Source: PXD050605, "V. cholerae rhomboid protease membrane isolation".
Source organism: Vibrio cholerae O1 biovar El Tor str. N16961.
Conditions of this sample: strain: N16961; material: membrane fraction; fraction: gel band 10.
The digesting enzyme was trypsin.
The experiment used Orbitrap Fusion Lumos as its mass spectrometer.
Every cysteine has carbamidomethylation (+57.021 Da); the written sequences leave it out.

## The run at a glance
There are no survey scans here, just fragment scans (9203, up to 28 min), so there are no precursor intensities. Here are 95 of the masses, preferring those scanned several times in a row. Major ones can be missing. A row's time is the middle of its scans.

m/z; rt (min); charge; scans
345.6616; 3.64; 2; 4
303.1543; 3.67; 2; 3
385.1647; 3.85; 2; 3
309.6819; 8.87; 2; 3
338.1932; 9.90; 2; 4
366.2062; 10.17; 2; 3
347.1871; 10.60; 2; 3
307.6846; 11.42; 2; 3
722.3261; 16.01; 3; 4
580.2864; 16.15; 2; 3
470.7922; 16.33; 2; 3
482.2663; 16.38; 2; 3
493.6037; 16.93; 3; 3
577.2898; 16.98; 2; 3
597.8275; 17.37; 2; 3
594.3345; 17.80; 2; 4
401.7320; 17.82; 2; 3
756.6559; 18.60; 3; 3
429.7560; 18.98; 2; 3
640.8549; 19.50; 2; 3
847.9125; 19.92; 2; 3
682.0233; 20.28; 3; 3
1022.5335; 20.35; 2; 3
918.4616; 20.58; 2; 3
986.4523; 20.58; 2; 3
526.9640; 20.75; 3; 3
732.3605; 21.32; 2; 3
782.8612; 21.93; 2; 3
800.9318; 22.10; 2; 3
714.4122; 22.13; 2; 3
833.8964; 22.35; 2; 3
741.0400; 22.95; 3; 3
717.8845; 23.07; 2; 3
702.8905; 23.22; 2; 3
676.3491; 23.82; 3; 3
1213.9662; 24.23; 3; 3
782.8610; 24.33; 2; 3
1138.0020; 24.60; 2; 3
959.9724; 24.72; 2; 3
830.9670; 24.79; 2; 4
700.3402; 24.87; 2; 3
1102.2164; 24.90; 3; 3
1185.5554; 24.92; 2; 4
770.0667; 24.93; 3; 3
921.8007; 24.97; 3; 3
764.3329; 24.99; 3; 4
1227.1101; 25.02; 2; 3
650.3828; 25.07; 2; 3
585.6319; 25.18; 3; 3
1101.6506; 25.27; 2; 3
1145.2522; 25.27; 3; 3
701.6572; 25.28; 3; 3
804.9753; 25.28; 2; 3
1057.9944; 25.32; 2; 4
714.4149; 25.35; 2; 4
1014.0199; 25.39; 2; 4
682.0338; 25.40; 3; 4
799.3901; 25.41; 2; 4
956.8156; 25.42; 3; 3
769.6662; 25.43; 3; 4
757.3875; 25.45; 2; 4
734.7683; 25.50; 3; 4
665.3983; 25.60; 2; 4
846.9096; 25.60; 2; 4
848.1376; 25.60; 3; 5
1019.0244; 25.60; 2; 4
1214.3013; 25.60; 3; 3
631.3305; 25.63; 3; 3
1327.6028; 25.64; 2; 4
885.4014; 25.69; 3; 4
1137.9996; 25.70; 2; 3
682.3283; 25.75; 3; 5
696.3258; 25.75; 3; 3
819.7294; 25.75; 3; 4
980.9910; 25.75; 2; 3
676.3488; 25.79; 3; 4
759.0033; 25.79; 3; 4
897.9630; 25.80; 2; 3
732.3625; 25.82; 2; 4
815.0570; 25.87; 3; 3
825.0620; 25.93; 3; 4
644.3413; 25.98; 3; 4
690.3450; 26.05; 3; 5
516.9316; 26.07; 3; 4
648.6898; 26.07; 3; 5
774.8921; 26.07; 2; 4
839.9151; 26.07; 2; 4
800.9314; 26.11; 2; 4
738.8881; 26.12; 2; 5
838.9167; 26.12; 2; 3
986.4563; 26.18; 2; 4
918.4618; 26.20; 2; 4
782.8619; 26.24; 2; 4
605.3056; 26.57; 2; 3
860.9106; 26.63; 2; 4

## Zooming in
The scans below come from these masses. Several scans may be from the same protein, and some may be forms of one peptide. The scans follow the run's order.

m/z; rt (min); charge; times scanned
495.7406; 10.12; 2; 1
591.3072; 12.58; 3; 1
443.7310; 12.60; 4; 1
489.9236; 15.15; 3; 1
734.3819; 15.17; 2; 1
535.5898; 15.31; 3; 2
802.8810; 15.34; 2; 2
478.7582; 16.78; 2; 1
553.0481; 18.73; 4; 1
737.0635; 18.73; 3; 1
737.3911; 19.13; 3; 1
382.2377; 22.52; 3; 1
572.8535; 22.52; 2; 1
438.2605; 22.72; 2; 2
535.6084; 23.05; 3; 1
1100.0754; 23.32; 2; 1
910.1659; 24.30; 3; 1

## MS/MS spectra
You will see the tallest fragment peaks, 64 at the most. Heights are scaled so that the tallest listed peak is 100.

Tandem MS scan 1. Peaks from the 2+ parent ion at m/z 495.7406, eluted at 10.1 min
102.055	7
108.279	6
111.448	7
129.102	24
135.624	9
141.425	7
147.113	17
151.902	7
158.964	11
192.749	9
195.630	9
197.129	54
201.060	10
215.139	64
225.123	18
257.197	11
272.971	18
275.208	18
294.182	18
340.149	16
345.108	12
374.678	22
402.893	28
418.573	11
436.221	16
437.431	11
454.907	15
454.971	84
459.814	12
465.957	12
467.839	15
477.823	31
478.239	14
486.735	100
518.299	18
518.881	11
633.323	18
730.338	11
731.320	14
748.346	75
Best match: ELDDNEKK (0.99)
Source protein: Pole-localizer protein TmaR (tmaR, Q9KLK2)
Annotated peaks: 147.113 (y1), 275.208 (y2), 518.299 (y4), 633.323 (y5), 748.346 (y6), 374.678 (y6(2+)), 129.102 (y1-H2O), 257.197 (y2-H2O), 730.338 (y6-H2O), 731.320 (y6-NH3), 225.123 (b2-H2O), 340.149 (b3-H2O), 102.055 (a1), 215.139 (a2), 486.735 (parent-H2O(2+))

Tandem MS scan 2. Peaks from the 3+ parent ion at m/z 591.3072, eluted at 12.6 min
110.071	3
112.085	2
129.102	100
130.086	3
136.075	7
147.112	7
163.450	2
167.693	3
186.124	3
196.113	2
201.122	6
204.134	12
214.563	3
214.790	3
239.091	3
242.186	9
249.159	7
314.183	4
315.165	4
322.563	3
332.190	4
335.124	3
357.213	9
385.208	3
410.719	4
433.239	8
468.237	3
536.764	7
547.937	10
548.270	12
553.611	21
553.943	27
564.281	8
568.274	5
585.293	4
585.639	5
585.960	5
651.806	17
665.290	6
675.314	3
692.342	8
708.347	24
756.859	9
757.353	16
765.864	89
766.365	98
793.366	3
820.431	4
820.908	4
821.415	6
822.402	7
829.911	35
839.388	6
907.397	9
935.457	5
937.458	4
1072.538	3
Best match: IKDLTEHDKQMTQGK (0.99)
Source protein: Pole-localizer protein TmaR (tmaR, Q9KLK2)
Annotated peaks: 147.112 (y1), 204.134 (y2), 332.190 (y3), 433.239 (y4), 564.281 (y5), 692.342 (y6), 820.431 (y7), 410.719 (y7(2+)), 935.457 (y8), 468.237 (y8(2+)), 536.764 (y9(2+)), 651.806 (y11(2+)), 708.347 (y12(2+)), 765.864 (y13(2+)), 829.911 (y14(2+)), 553.611 (y14(3+)), 242.186 (b2), 357.213 (b3), 129.102 (y1-H2O), 130.086 (y1-NH3), 186.124 (y2-H2O), 314.183 (y3-H2O), 315.165 (y3-NH3), 675.314 (y6-NH3), 756.859 (y13-H2O(2+)), 757.353 (y13-NH3(2+)), 820.908 (y14-H2O(2+)), 585.293 (parent-H2O(3+)), 110.071 (imm. H), 553.943 (y14(3+) 13C), 766.365 (y13(2+) 13C), 821.415 (y14-H2O(2+) 13C)

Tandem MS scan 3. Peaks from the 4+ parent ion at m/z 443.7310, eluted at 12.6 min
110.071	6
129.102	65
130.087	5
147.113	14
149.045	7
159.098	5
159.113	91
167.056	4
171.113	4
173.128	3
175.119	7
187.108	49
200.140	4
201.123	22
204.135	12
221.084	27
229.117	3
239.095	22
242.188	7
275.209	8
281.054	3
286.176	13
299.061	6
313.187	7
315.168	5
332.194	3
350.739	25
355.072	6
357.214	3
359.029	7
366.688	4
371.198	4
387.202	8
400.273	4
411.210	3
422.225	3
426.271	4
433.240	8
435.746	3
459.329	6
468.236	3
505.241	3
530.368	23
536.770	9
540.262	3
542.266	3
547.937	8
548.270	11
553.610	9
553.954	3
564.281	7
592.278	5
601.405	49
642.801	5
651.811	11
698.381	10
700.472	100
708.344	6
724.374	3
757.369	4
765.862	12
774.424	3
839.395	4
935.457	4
Same neutral mass as scan 2, at another charge and at about the same time. Recurring here: scan 2's y5, y8, y8(2+), y9(2+), y11(2+), y12(2+), y13(2+) and y14(3+).
Best match: IKDLTEHDKQMTQGK (0.99)
Source protein: Pole-localizer protein TmaR (tmaR, Q9KLK2)
Annotated peaks: 147.113 (y1), 204.135 (y2), 332.194 (y3), 433.240 (y4), 564.281 (y5), 935.457 (y8), 468.236 (y8(2+)), 536.770 (y9(2+)), 651.811 (y11(2+)), 708.344 (y12(2+)), 765.862 (y13(2+)), 553.610 (y14(3+)), 242.188 (b2), 357.214 (b3), 286.176 (b5(2+)), 129.102 (y1-H2O), 130.087 (y1-NH3), 187.108 (y2-NH3), 315.168 (y3-NH3), 592.278 (y10-H2O(2+)), 642.801 (y11-H2O(2+)), 110.071 (imm. H)
Probable co-eluting peptide: SVVAAAIKK, charge 2, m/z 443.79; its peaks: 275.209 (y2), 459.329 (y4), 530.368 (y5), 601.405 (y6), 700.472 (y7)

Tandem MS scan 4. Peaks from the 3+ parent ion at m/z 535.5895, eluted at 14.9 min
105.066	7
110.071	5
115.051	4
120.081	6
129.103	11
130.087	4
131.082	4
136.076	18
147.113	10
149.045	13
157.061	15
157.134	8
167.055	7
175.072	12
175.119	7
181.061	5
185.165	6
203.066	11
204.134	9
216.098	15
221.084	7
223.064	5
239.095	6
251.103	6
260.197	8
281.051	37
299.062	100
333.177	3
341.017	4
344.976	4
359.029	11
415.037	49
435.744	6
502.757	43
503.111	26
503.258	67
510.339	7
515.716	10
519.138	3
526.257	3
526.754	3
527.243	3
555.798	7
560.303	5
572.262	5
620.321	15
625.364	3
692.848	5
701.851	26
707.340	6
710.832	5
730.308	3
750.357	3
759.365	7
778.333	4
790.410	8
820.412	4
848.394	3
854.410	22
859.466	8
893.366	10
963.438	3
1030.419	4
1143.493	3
Best match: SDYEDRVDDHIIK (0.99)
Source protein: Pole-localizer protein TmaR (tmaR, Q9KLK2)
Annotated peaks: 147.113 (y1), 260.197 (y2), 510.339 (y4), 625.364 (y5), 555.798 (y9(2+)), 620.321 (y10(2+)), 701.851 (y11(2+)), 759.365 (y12(2+)), 203.066 (b2), 129.103 (y1-H2O), 130.087 (y1-NH3), 692.848 (y11-H2O(2+)), 750.357 (y12-H2O(2+)), 175.072 (a2), 110.071 (imm. H), 136.076 (imm. Y)

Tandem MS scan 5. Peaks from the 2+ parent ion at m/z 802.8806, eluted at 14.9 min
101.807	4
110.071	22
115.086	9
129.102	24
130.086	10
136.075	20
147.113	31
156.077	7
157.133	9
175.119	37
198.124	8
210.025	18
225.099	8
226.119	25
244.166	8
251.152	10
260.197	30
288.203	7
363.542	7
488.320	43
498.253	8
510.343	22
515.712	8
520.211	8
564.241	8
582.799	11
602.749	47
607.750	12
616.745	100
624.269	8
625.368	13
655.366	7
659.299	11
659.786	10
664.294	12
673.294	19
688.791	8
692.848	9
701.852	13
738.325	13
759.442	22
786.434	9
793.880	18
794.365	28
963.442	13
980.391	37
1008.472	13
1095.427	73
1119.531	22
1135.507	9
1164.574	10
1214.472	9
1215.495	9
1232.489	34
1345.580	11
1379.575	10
The same neutral mass as scan 4, at another charge and at about the same time. Shared peaks include that scan's y1, y2, y4, y5 and y11(2+).
Best match: SDYEDRVDDHIIK (0.99)
Source protein: Pole-localizer protein TmaR (tmaR, Q9KLK2)
Annotated peaks: 147.113 (y1), 260.197 (y2), 510.343 (y4), 625.368 (y5), 701.852 (y11(2+)), 980.391 (b8), 1095.427 (b9), 1232.489 (b10), 616.745 (b10(2+)), 1345.580 (b11), 673.294 (b11(2+)), 129.102 (y1-H2O), 130.086 (y1-NH3), 692.848 (y11-H2O(2+)), 1214.472 (b10-H2O), 793.880 (parent-H2O(2+)), 794.365 (parent-NH3(2+)), 251.152 (internal-HI), 564.241 (internal-YEDR), 110.071 (imm. H), 136.075 (imm. Y)

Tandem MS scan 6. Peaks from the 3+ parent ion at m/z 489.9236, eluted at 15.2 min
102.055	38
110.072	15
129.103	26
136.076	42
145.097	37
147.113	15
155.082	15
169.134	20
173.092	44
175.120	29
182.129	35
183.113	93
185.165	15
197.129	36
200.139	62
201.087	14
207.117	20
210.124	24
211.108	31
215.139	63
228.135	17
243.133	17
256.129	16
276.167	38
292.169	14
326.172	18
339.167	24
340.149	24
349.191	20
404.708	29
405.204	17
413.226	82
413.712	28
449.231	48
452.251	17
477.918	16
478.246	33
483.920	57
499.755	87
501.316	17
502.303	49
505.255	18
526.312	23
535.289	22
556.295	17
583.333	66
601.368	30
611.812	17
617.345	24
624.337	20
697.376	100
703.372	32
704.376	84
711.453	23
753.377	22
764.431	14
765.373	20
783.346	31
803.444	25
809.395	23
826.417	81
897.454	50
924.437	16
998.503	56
Best match: QVEITAENGLHTR (0.99)
Source protein: Phosphocarrier protein HPr (ptsH, Q9KTD6)
Annotated peaks: 175.120 (y1), 276.167 (y2), 413.226 (y3), 207.117 (y3(2+)), 526.312 (y4), 583.333 (y5), 292.169 (y5(2+)), 697.376 (y6), 349.191 (y6(2+)), 826.417 (y7), 413.712 (y7(2+)), 897.454 (y8), 449.231 (y8(2+)), 998.503 (y9), 499.755 (y9(2+)), 556.295 (y10(2+)), 228.135 (b2), 809.395 (y7-NH3), 404.708 (y7-H2O(2+)), 611.812 (y11-H2O(2+)), 210.124 (b2-H2O), 211.108 (b2-NH3), 339.167 (b3-H2O), 340.149 (b3-NH3), 452.251 (b4-H2O), 624.337 (b6-H2O), 753.377 (b7-H2O), 924.437 (b9-H2O), 200.139 (a2), 483.920 (parent-H2O(3+)), 145.097 (internal-TA-CO), 155.082 (internal-TA-H2O), 173.092 (internal-TA), 197.129 (internal-IT-H2O), 201.087 (internal-AE), 215.139 (internal-IT), 243.133 (internal-EI), 102.055 (imm. E), 110.072 (imm. H)

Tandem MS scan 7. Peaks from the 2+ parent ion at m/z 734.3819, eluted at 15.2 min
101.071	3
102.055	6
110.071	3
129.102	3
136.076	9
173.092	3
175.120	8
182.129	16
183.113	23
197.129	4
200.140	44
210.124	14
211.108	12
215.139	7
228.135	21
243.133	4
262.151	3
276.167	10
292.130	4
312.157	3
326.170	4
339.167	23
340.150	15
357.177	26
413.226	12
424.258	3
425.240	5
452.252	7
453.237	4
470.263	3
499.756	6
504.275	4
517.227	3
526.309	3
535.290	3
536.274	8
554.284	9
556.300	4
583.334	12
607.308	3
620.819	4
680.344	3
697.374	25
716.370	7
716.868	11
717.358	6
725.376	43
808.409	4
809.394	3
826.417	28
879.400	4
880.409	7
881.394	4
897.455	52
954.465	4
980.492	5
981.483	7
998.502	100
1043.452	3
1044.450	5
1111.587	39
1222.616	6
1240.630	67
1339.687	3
The same neutral mass as scan 6, at another charge and at about the same time. Shared peaks include that scan's y4, y5, y6, y7, y8, y9, y9(2+) and y10(2+).
Best match: QVEITAENGLHTR (0.99)
Source protein: Phosphocarrier protein HPr (ptsH, Q9KTD6)
Annotated peaks: 175.120 (y1), 276.167 (y2), 413.226 (y3), 526.309 (y4), 583.334 (y5), 697.374 (y6), 826.417 (y7), 897.455 (y8), 998.502 (y9), 499.756 (y9(2+)), 1111.587 (y10), 556.300 (y10(2+)), 1240.630 (y11), 620.819 (y11(2+)), 1339.687 (y12), 228.135 (b2), 357.177 (b3), 470.263 (b4), 680.344 (y6-NH3), 808.409 (y7-H2O), 809.394 (y7-NH3), 980.492 (y9-H2O), 981.483 (y9-NH3), 1222.616 (y11-H2O), 210.124 (b2-H2O), 211.108 (b2-NH3), 339.167 (b3-H2O), 340.150 (b3-NH3), 452.252 (b4-H2O), 453.237 (b4-NH3), 554.284 (b5-NH3), 101.071 (a1), 200.140 (a2), 725.376 (parent-H2O(2+)), 173.092 (internal-TA), 197.129 (internal-IT-H2O), 215.139 (internal-IT), 243.133 (internal-EI), 102.055 (imm. E), 110.071 (imm. H)

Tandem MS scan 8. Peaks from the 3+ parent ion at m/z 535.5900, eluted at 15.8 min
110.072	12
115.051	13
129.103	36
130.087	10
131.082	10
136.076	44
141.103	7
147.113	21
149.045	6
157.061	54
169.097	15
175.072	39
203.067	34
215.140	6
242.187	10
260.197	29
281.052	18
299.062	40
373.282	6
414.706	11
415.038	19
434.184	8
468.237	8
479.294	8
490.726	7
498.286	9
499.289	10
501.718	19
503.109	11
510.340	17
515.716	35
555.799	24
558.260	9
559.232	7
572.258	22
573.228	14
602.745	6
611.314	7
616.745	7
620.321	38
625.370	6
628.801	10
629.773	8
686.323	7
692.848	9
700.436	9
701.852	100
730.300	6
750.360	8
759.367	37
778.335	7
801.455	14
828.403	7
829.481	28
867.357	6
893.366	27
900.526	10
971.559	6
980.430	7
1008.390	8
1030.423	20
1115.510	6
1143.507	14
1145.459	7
The same precursor as scan 4. Shared peaks include scan 4's y1, y2, y4, y5, y9(2+), y10(2+), y11(2+) and y12(2+).
Best match: SDYEDRVDDHIIK (0.99)
Source protein: Pole-localizer protein TmaR (tmaR, Q9KLK2)
Annotated peaks: 147.113 (y1), 260.197 (y2), 373.282 (y3), 510.340 (y4), 625.370 (y5), 498.286 (y8(2+)), 555.799 (y9(2+)), 620.321 (y10(2+)), 701.852 (y11(2+)), 468.237 (y11(3+)), 759.367 (y12(2+)), 203.067 (b2), 616.745 (b10(2+)), 129.103 (y1-H2O), 130.087 (y1-NH3), 242.187 (y2-H2O), 611.314 (y10-H2O(2+)), 692.848 (y11-H2O(2+)), 750.360 (y12-H2O(2+)), 175.072 (a2), 110.072 (imm. H), 136.076 (imm. Y)

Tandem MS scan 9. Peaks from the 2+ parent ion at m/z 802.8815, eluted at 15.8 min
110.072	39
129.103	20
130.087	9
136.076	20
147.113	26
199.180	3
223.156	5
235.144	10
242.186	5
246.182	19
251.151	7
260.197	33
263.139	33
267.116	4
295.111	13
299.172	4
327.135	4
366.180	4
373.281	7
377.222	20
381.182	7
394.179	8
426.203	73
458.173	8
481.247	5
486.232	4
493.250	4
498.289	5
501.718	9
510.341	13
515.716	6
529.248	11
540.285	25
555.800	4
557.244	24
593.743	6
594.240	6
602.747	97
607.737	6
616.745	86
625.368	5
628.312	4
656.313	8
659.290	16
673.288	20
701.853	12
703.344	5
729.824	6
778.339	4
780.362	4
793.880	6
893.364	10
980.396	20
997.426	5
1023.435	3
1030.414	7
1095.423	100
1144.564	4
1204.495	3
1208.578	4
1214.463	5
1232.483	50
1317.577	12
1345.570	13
Same neutral mass as scan 8, in a different charge state and at about the same time. The peaks in common include that scan's y1, y2, y3, y4, y5, y8(2+), y9(2+) and y11(2+).
Best match: SDYEDRVDDHIIK (0.99)
Source protein: Pole-localizer protein TmaR (tmaR, Q9KLK2)
Annotated peaks: 147.113 (y1), 260.197 (y2), 373.281 (y3), 510.341 (y4), 625.368 (y5), 498.289 (y8(2+)), 555.800 (y9(2+)), 701.853 (y11(2+)), 980.396 (b8), 1095.423 (b9), 1232.483 (b10), 616.745 (b10(2+)), 1345.570 (b11), 673.288 (b11(2+)), 729.824 (b12(2+)), 129.103 (y1-H2O), 130.087 (y1-NH3), 242.186 (y2-H2O), 1214.463 (b10-H2O), 607.737 (b10-H2O(2+)), 1204.495 (a10), 1317.577 (a11), 793.880 (parent-H2O(2+)), 223.156 (internal-HI-CO), 251.151 (internal-HI), 366.180 (internal-DHI), 486.232 (internal-DRVD), 110.072 (imm. H), 136.076 (imm. Y)

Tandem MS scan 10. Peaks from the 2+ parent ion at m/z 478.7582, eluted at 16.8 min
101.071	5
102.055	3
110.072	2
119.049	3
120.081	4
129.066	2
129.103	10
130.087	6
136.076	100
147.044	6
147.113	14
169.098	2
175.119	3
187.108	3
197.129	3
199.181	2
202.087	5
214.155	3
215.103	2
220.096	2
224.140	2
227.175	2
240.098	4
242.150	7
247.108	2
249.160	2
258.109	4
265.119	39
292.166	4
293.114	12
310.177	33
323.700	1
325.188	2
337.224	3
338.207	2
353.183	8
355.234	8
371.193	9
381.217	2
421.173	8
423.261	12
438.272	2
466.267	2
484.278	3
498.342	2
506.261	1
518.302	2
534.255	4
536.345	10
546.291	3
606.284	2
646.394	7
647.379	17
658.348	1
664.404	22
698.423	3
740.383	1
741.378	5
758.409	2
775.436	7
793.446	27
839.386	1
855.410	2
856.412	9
Best match: YEQLIYK (0.99)
Source protein: Iron-containing alcohol dehydrogenase family protein RfbM (VC_0250, Q9KVA0)
Annotated peaks: 147.113 (y1), 310.177 (y2), 423.261 (y3), 536.345 (y4), 664.404 (y5), 793.446 (y6), 293.114 (b2), 421.173 (b3), 534.255 (b4), 129.103 (y1-H2O), 130.087 (y1-NH3), 292.166 (y2-H2O), 647.379 (y5-NH3), 775.436 (y6-H2O), 265.119 (a2), 506.261 (a4), 199.181 (internal-LI-CO), 214.155 (internal-QL-CO), 227.175 (internal-LI), 240.098 (internal-EQ-H2O), 242.150 (internal-QL), 258.109 (internal-EQ), 353.183 (internal-EQL-H2O), 355.234 (internal-QLI), 371.193 (internal-EQL), 484.278 (internal-EQLI), 518.302 (internal-QLIY), 101.071 (imm. Q), 102.055 (imm. E), 136.076 (imm. Y)

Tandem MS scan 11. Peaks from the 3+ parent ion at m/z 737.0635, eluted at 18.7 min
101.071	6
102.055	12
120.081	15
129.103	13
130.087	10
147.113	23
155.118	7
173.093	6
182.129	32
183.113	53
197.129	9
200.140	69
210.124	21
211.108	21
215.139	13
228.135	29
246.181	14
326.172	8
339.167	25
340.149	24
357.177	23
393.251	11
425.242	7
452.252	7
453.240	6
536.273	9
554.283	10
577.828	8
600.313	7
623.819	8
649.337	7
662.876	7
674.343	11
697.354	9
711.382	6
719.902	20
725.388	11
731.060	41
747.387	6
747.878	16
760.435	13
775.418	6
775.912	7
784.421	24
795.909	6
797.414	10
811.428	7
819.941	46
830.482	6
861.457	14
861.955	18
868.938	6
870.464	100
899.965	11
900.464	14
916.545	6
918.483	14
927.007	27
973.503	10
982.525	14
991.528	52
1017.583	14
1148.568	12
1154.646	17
Compared with scan 7, this peptide measures about 741.42 Da heavier. Recurring here: scan 7's b2 and b3. Shifted by that mass, divided by the ion's charge: that scan's y1 to 916.545 (y8 here), y2 to 1017.583 (y9 here), y3 to 1154.646 (y10 here), y9(2+) to 870.464 (y16(2+) here), y10(2+) to 927.007 (y17(2+) here).
Best match: QVEITAENGLHTRPAAQFVK (0.99)
Source protein: Phosphocarrier protein HPr (ptsH, Q9KTD6)
Annotated peaks: 147.113 (y1), 246.181 (y2), 393.251 (y3), 197.129 (y3(2+)), 760.435 (y7), 916.545 (y8), 1017.583 (y9), 1154.646 (y10), 577.828 (y10(2+)), 662.876 (y12(2+)), 719.902 (y13(2+)), 784.421 (y14(2+)), 819.941 (y15(2+)), 870.464 (y16(2+)), 927.007 (y17(2+)), 991.528 (y18(2+)), 228.135 (b2), 357.177 (b3), 129.103 (y1-H2O), 130.087 (y1-NH3), 711.382 (y13-NH3(2+)), 775.418 (y14-H2O(2+)), 775.912 (y14-NH3(2+)), 811.428 (y15-NH3(2+)), 861.457 (y16-H2O(2+)), 861.955 (y16-NH3(2+)), 982.525 (y18-H2O(2+)), 210.124 (b2-H2O), 211.108 (b2-NH3), 339.167 (b3-H2O), 340.149 (b3-NH3), 452.252 (b4-H2O), 453.240 (b4-NH3), 554.283 (b5-NH3), 899.965 (b17-H2O(2+)), 900.464 (b17-NH3(2+)), 973.503 (b18-H2O(2+)), 101.071 (a1), 200.140 (a2), 731.060 (parent-H2O(3+)), 173.093 (internal-TA), 215.139 (internal-IT), 102.055 (imm. E), 120.081 (imm. F)

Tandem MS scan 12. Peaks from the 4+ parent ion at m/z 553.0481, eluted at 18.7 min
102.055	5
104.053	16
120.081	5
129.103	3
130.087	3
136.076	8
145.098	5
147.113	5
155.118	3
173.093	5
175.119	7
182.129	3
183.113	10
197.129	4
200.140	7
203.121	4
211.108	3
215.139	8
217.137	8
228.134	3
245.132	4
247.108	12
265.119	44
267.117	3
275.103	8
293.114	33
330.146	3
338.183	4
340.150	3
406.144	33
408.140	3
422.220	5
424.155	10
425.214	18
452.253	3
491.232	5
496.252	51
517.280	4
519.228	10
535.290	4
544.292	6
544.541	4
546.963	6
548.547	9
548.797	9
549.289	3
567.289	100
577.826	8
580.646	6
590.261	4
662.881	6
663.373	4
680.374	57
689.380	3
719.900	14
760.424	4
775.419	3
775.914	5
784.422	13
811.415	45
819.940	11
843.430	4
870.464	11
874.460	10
Same neutral mass as scan 11, at another charge and at about the same time. Recurring here: that scan's y1, y3(2+), y10(2+), y12(2+), y13(2+), y14(2+), y15(2+) and y16(2+).
Best match: QVEITAENGLHTRPAAQFVK (0.99)
Source protein: Phosphocarrier protein HPr (ptsH, Q9KTD6)
Annotated peaks: 147.113 (y1), 197.129 (y3(2+)), 577.826 (y10(2+)), 662.881 (y12(2+)), 719.900 (y13(2+)), 784.422 (y14(2+)), 819.940 (y15(2+)), 546.963 (y15(3+)), 870.464 (y16(2+)), 580.646 (y16(3+)), 228.134 (b2), 129.103 (y1-H2O), 130.087 (y1-NH3), 775.419 (y14-H2O(2+)), 775.914 (y14-NH3(2+)), 211.108 (b2-NH3), 340.150 (b3-NH3), 452.253 (b4-H2O), 200.140 (a2), 548.547 (parent-H2O(4+)), 548.797 (parent-NH3(4+)), 102.055 (imm. E), 120.081 (imm. F)

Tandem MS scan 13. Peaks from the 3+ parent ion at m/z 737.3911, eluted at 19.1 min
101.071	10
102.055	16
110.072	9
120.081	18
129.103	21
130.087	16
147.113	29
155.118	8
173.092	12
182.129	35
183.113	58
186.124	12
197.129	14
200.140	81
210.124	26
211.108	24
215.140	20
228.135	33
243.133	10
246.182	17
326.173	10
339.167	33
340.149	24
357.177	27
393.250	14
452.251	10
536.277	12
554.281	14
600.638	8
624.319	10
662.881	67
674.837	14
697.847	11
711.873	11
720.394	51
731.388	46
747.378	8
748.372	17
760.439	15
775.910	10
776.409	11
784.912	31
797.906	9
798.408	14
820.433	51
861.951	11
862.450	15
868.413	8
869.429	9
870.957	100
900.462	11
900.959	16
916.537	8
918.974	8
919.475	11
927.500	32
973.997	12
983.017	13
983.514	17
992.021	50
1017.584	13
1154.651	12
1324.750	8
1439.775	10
Compared with scan 11, this peptide measures about 0.98 Da heavier. Shared peaks include scan 11's y2, y3, y3(2+), y7, y8, y9, y10 and y12(2+). Shifted by that mass, divided by the ion's charge: scan 11's y13(2+) to 720.394, y14(2+) to 784.912, y15(2+) to 820.433, y16(2+) to 870.957, y17(2+) to 927.500.
Best match: QVEITAEN[Deamidated]GLHTRPAAQFVK (0.99)
Source protein: Phosphocarrier protein HPr (ptsH, Q9KTD6)
Annotated peaks: 147.113 (y1), 246.182 (y2), 393.250 (y3), 197.129 (y3(2+)), 760.439 (y7), 916.537 (y8), 1017.584 (y9), 1154.651 (y10), 1324.750 (y12), 662.881 (y12(2+)), 1439.775 (y13), 720.394 (y13(2+)), 784.912 (y14(2+)), 820.433 (y15(2+)), 870.957 (y16(2+)), 927.500 (y17(2+)), 992.021 (y18(2+)), 228.135 (b2), 357.177 (b3), 129.103 (y1-H2O), 130.087 (y1-NH3), 711.873 (y13-NH3(2+)), 775.910 (y14-H2O(2+)), 861.951 (y16-H2O(2+)), 862.450 (y16-NH3(2+)), 983.017 (y18-H2O(2+)), 983.514 (y18-NH3(2+)), 210.124 (b2-H2O), 211.108 (b2-NH3), 339.167 (b3-H2O), 340.149 (b3-NH3), 452.251 (b4-H2O), 554.281 (b5-NH3), 868.413 (b8-H2O), 900.462 (b17-H2O(2+)), 973.997 (b18-H2O(2+)), 101.071 (a1), 200.140 (a2), 731.388 (parent-H2O(3+)), 173.092 (internal-TA), 215.140 (internal-IT), 243.133 (internal-EI), 102.055 (imm. E), 110.072 (imm. H), 120.081 (imm. F), 776.409 (y14-H2O(2+) 13C), 900.959 (b17-H2O(2+) 13C)

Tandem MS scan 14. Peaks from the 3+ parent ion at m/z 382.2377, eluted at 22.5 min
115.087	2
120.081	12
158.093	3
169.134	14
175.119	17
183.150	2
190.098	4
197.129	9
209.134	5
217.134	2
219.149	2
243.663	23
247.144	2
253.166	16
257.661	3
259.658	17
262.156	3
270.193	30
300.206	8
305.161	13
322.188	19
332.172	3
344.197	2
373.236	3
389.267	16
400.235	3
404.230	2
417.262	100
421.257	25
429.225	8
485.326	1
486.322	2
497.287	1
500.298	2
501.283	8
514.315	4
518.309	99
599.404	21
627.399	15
Best match: LRFPLPVFR (0.99)
Source protein: Iron-containing alcohol dehydrogenase family protein RfbM (VC_0250, Q9KVA0)
Annotated peaks: 175.119 (y1), 322.188 (y2), 421.257 (y3), 518.309 (y4), 259.658 (y4(2+)), 270.193 (b2), 417.262 (b3), 209.134 (b3(2+)), 514.315 (b4), 257.661 (b4(2+)), 627.399 (b5), 158.093 (y1-NH3), 305.161 (y2-NH3), 404.230 (y3-NH3), 500.298 (y4-H2O), 501.283 (y4-NH3), 253.166 (b2-NH3), 400.235 (b3-NH3), 497.287 (b4-NH3), 389.267 (a3), 486.322 (a4), 599.404 (a5), 169.134 (internal-PV-CO), 197.129 (internal-PV), 219.149 (internal-VF-CO), 247.144 (internal-VF), 344.197 (internal-PVF), 120.081 (imm. F)

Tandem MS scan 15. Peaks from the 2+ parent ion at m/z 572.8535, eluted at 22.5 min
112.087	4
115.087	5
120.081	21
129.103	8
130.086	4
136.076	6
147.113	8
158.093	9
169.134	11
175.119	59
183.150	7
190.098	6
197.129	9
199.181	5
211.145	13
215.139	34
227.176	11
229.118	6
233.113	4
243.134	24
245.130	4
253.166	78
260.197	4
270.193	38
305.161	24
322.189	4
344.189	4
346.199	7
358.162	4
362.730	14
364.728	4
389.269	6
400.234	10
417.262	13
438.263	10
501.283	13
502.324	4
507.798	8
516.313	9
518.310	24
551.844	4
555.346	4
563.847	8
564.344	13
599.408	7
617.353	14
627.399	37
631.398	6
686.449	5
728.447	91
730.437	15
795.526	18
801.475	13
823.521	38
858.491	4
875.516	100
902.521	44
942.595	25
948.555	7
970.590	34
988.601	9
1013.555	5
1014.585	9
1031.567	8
Same neutral mass as scan 14, in a different charge state and at about the same time. The peaks in common include that scan's b2, b3, b5, y1, y2 and y4.
Best match: LRFPLPVFR (0.99)
Source protein: Iron-containing alcohol dehydrogenase family protein RfbM (VC_0250, Q9KVA0)
Annotated peaks: 175.119 (y1), 322.189 (y2), 518.310 (y4), 631.398 (y5), 728.447 (y6), 364.728 (y6(2+)), 875.516 (y7), 438.263 (y7(2+)), 516.313 (y8(2+)), 270.193 (b2), 417.262 (b3), 627.399 (b5), 362.730 (b6(2+)), 823.521 (b7), 970.590 (b8), 158.093 (y1-NH3), 305.161 (y2-NH3), 501.283 (y4-NH3), 858.491 (y7-NH3), 1014.585 (y8-NH3), 507.798 (y8-NH3(2+)), 253.166 (b2-NH3), 400.234 (b3-NH3), 389.269 (a3), 599.408 (a5), 795.526 (a7), 942.595 (a8), 563.847 (parent-H2O(2+)), 564.344 (parent-NH3(2+)), 169.134 (internal-PV-CO), 183.150 (internal-PL-CO), 197.129 (internal-PV), 211.145 (internal-PL), 245.130 (internal-FP), 112.087 (imm. R-NH3), 120.081 (imm. F)

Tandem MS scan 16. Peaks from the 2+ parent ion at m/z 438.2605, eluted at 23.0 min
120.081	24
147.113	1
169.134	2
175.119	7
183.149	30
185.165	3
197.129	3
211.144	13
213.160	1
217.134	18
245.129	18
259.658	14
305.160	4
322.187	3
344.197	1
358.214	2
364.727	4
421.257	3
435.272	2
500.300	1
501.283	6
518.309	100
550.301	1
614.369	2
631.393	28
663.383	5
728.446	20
Relative to scan 14, the neutral mass is about 269.18 Da lighter. Shared peaks include scan 14's y1, y2, y3, y4 and y4(2+). Moved by the same mass: scan 14's b4 to 245.129 (b2 here), b5 to 358.214 (b3 here).
Best match: FPLPVFR (0.99)
Source protein: Iron-containing alcohol dehydrogenase family protein RfbM (VC_0250, Q9KVA0)
Annotated peaks: 175.119 (y1), 322.187 (y2), 421.257 (y3), 518.309 (y4), 259.658 (y4(2+)), 631.393 (y5), 728.446 (y6), 364.727 (y6(2+)), 245.129 (b2), 358.214 (b3), 305.160 (y2-NH3), 500.300 (y4-H2O), 501.283 (y4-NH3), 614.369 (y5-NH3), 217.134 (a2), 169.134 (internal-PV-CO), 183.149 (internal-PL-CO), 197.129 (internal-PV), 211.144 (internal-PL), 344.197 (internal-PVF), 120.081 (imm. F)

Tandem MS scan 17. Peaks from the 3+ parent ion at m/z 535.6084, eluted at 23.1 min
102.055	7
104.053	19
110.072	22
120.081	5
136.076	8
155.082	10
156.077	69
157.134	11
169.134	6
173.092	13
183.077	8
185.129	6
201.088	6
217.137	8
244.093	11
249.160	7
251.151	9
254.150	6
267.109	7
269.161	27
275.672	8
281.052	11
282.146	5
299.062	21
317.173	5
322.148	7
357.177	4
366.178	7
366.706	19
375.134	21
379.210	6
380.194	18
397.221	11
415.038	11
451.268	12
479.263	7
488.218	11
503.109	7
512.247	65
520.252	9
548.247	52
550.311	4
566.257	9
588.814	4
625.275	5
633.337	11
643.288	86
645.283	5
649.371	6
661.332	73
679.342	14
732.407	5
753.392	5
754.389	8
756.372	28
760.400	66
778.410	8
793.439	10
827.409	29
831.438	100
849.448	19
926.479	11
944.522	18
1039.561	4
Best match: EAVEHLVALMDQLH (0.99)
Source protein: Phosphocarrier protein HPr (ptsH, Q9KTD6)
Annotated peaks: 156.077 (y1), 269.161 (y2), 397.221 (y3), 512.247 (y4), 643.288 (y5), 322.148 (y5(2+)), 756.372 (y6), 827.409 (y7), 926.479 (y8), 1039.561 (y9), 588.814 (y10(2+)), 201.088 (b2), 566.257 (b5), 679.342 (b6), 778.410 (b7), 849.448 (b8), 251.151 (y2-H2O), 379.210 (y3-H2O), 380.194 (y3-NH3), 625.275 (y5-H2O), 183.077 (b2-H2O), 282.146 (b3-H2O), 548.247 (b5-H2O), 661.332 (b6-H2O), 760.400 (b7-H2O), 831.438 (b8-H2O), 944.522 (b9-H2O), 102.055 (a1), 173.092 (a2), 157.134 (internal-AL-CO), 185.129 (internal-AL), 244.093 (internal-DQ), 267.109 (internal-EH), 357.177 (internal-DQL), 366.178 (internal-VEH), 375.134 (internal-MDQ), 479.263 (internal-VEHL), 488.218 (internal-LMDQ), 104.053 (imm. M), 110.072 (imm. H)

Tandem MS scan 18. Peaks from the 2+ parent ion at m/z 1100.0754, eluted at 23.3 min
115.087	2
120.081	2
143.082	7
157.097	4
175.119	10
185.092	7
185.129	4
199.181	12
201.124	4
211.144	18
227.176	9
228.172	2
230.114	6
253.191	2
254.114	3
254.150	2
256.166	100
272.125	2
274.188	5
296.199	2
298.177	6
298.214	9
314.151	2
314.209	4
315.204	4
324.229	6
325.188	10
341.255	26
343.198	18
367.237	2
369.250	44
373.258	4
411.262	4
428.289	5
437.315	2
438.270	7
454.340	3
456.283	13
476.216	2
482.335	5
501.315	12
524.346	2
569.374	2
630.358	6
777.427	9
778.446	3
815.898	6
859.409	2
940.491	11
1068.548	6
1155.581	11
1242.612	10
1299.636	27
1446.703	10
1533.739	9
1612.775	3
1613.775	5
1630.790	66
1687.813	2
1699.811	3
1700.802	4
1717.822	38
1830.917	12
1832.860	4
Best match: AALIISPSFGSSQYFEQVVR (0.99)
Source protein: Iron-containing alcohol dehydrogenase family protein RfbM (VC_0250, Q9KVA0)
Annotated peaks: 175.119 (y1), 274.188 (y2), 373.258 (y3), 501.315 (y4), 630.358 (y5), 777.427 (y6), 940.491 (y7), 1068.548 (y8), 1155.581 (y9), 1242.612 (y10), 1299.636 (y11), 1446.703 (y12), 1533.739 (y13), 1630.790 (y14), 815.898 (y14(2+)), 1717.822 (y15), 859.409 (y15(2+)), 1830.917 (y16), 143.082 (b2), 256.166 (b3), 369.250 (b4), 482.335 (b5), 1612.775 (y14-H2O), 1613.775 (y14-NH3), 1699.811 (y15-H2O), 1700.802 (y15-NH3), 115.087 (a2), 228.172 (a3), 341.255 (a4), 454.340 (a5), 157.097 (internal-SP-CO), 185.092 (internal-SP), 185.129 (internal-AL), 199.181 (internal-LI-CO), 201.124 (internal-IS), 227.176 (internal-LI), 254.114 (internal-SPS-H2O), 272.125 (internal-SPS), 296.199 (internal-IIS-H2O), 298.177 (internal-ISP), 298.214 (internal-ALI), 314.209 (internal-IIS), 411.262 (internal-IISP), 476.216 (internal-PSFGS), 120.081 (imm. F)

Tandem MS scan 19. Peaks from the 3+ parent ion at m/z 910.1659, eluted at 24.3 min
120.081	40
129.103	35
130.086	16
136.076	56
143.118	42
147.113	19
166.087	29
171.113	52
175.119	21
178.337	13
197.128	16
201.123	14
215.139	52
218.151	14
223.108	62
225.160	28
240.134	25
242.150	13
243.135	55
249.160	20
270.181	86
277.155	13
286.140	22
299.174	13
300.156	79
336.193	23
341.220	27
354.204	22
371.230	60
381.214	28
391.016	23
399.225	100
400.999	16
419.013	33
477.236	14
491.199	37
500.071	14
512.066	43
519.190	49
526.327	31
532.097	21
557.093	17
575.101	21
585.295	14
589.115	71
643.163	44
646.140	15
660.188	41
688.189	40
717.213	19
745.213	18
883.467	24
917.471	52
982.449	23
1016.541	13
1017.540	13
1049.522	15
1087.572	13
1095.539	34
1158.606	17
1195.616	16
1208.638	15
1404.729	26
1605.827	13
Best match: AVVTHDFLPDLVILDPDLVSEVPPK (0.90)
Source protein: Iron-containing alcohol dehydrogenase family protein RfbM (VC_0250, Q9KVA0)
Annotated peaks: 147.113 (y1), 341.220 (y3), 1195.616 (y11), 171.113 (b2), 270.181 (b3), 371.230 (b4), 883.467 (b8), 1095.539 (b10), 1208.638 (b11), 129.103 (y1-H2O), 130.086 (y1-NH3), 143.118 (a2), 120.081 (imm. F)
Probable co-eluting peptide: YLEALGVQAGQLSIVSYGEEKPLVLGQSEEAYAK, charge 4, m/z 910.73; its peaks: 218.151 (y2), 277.155 (b2), 381.214 (y3), 477.236 (b4), 982.449 (y9), 1404.729 (y13)

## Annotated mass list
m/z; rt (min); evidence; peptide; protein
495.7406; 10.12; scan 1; ELDDNEKK; tmaR
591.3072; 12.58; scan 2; IKDLTEHDKQMTQGK; tmaR
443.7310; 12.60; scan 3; IKDLTEHDKQMTQGK; tmaR
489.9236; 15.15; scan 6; QVEITAENGLHTR; ptsH
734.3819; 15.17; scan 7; QVEITAENGLHTR; ptsH
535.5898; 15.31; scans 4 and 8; SDYEDRVDDHIIK; tmaR
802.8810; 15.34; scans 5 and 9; SDYEDRVDDHIIK; tmaR
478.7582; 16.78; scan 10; YEQLIYK; Iron-containing alcohol dehydrogenase family protein RfbM (Q9KVA0)
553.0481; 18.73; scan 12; QVEITAENGLHTRPAAQFVK; ptsH
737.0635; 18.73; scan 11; QVEITAENGLHTRPAAQFVK; ptsH
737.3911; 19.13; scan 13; QVEITAEN[Deamidated]GLHTRPAAQFVK; ptsH
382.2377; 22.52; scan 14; LRFPLPVFR; Iron-containing alcohol dehydrogenase family protein RfbM (Q9KVA0)
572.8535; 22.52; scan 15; LRFPLPVFR; Iron-containing alcohol dehydrogenase family protein RfbM (Q9KVA0)
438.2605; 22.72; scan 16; FPLPVFR; Iron-containing alcohol dehydrogenase family protein RfbM (Q9KVA0)
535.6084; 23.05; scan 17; EAVEHLVALMDQLH; ptsH
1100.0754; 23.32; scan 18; AALIISPSFGSSQYFEQVVR; Iron-containing alcohol dehydrogenase family protein RfbM (Q9KVA0)
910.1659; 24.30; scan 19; AVVTHDFLPDLVILDPDLVSEVPPK; Iron-containing alcohol dehydrogenase family protein RfbM (Q9KVA0)

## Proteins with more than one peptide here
- Scans 1, 2, 3, 4, 5, 8 and 9: 3 peptides of Pole-localizer protein TmaR (tmaR, Q9KLK2). These scans cover residues 20-27, 63-75 and 90-104 of its 106 residues.
- Scans 6, 7, 11, 12, 13 and 17: 3 peptides of Phosphocarrier protein HPr (ptsH, Q9KTD6). These scans cover residues 5-24 and 72-85 of its 85 residues.
- Scans 10, 14, 15, 16, 18 and 19: 5 peptides of Iron-containing alcohol dehydrogenase family protein RfbM (VC_0250, Q9KVA0). These scans cover residues 4-12, 35-54, 165-189 and 304-310 of its 374 residues.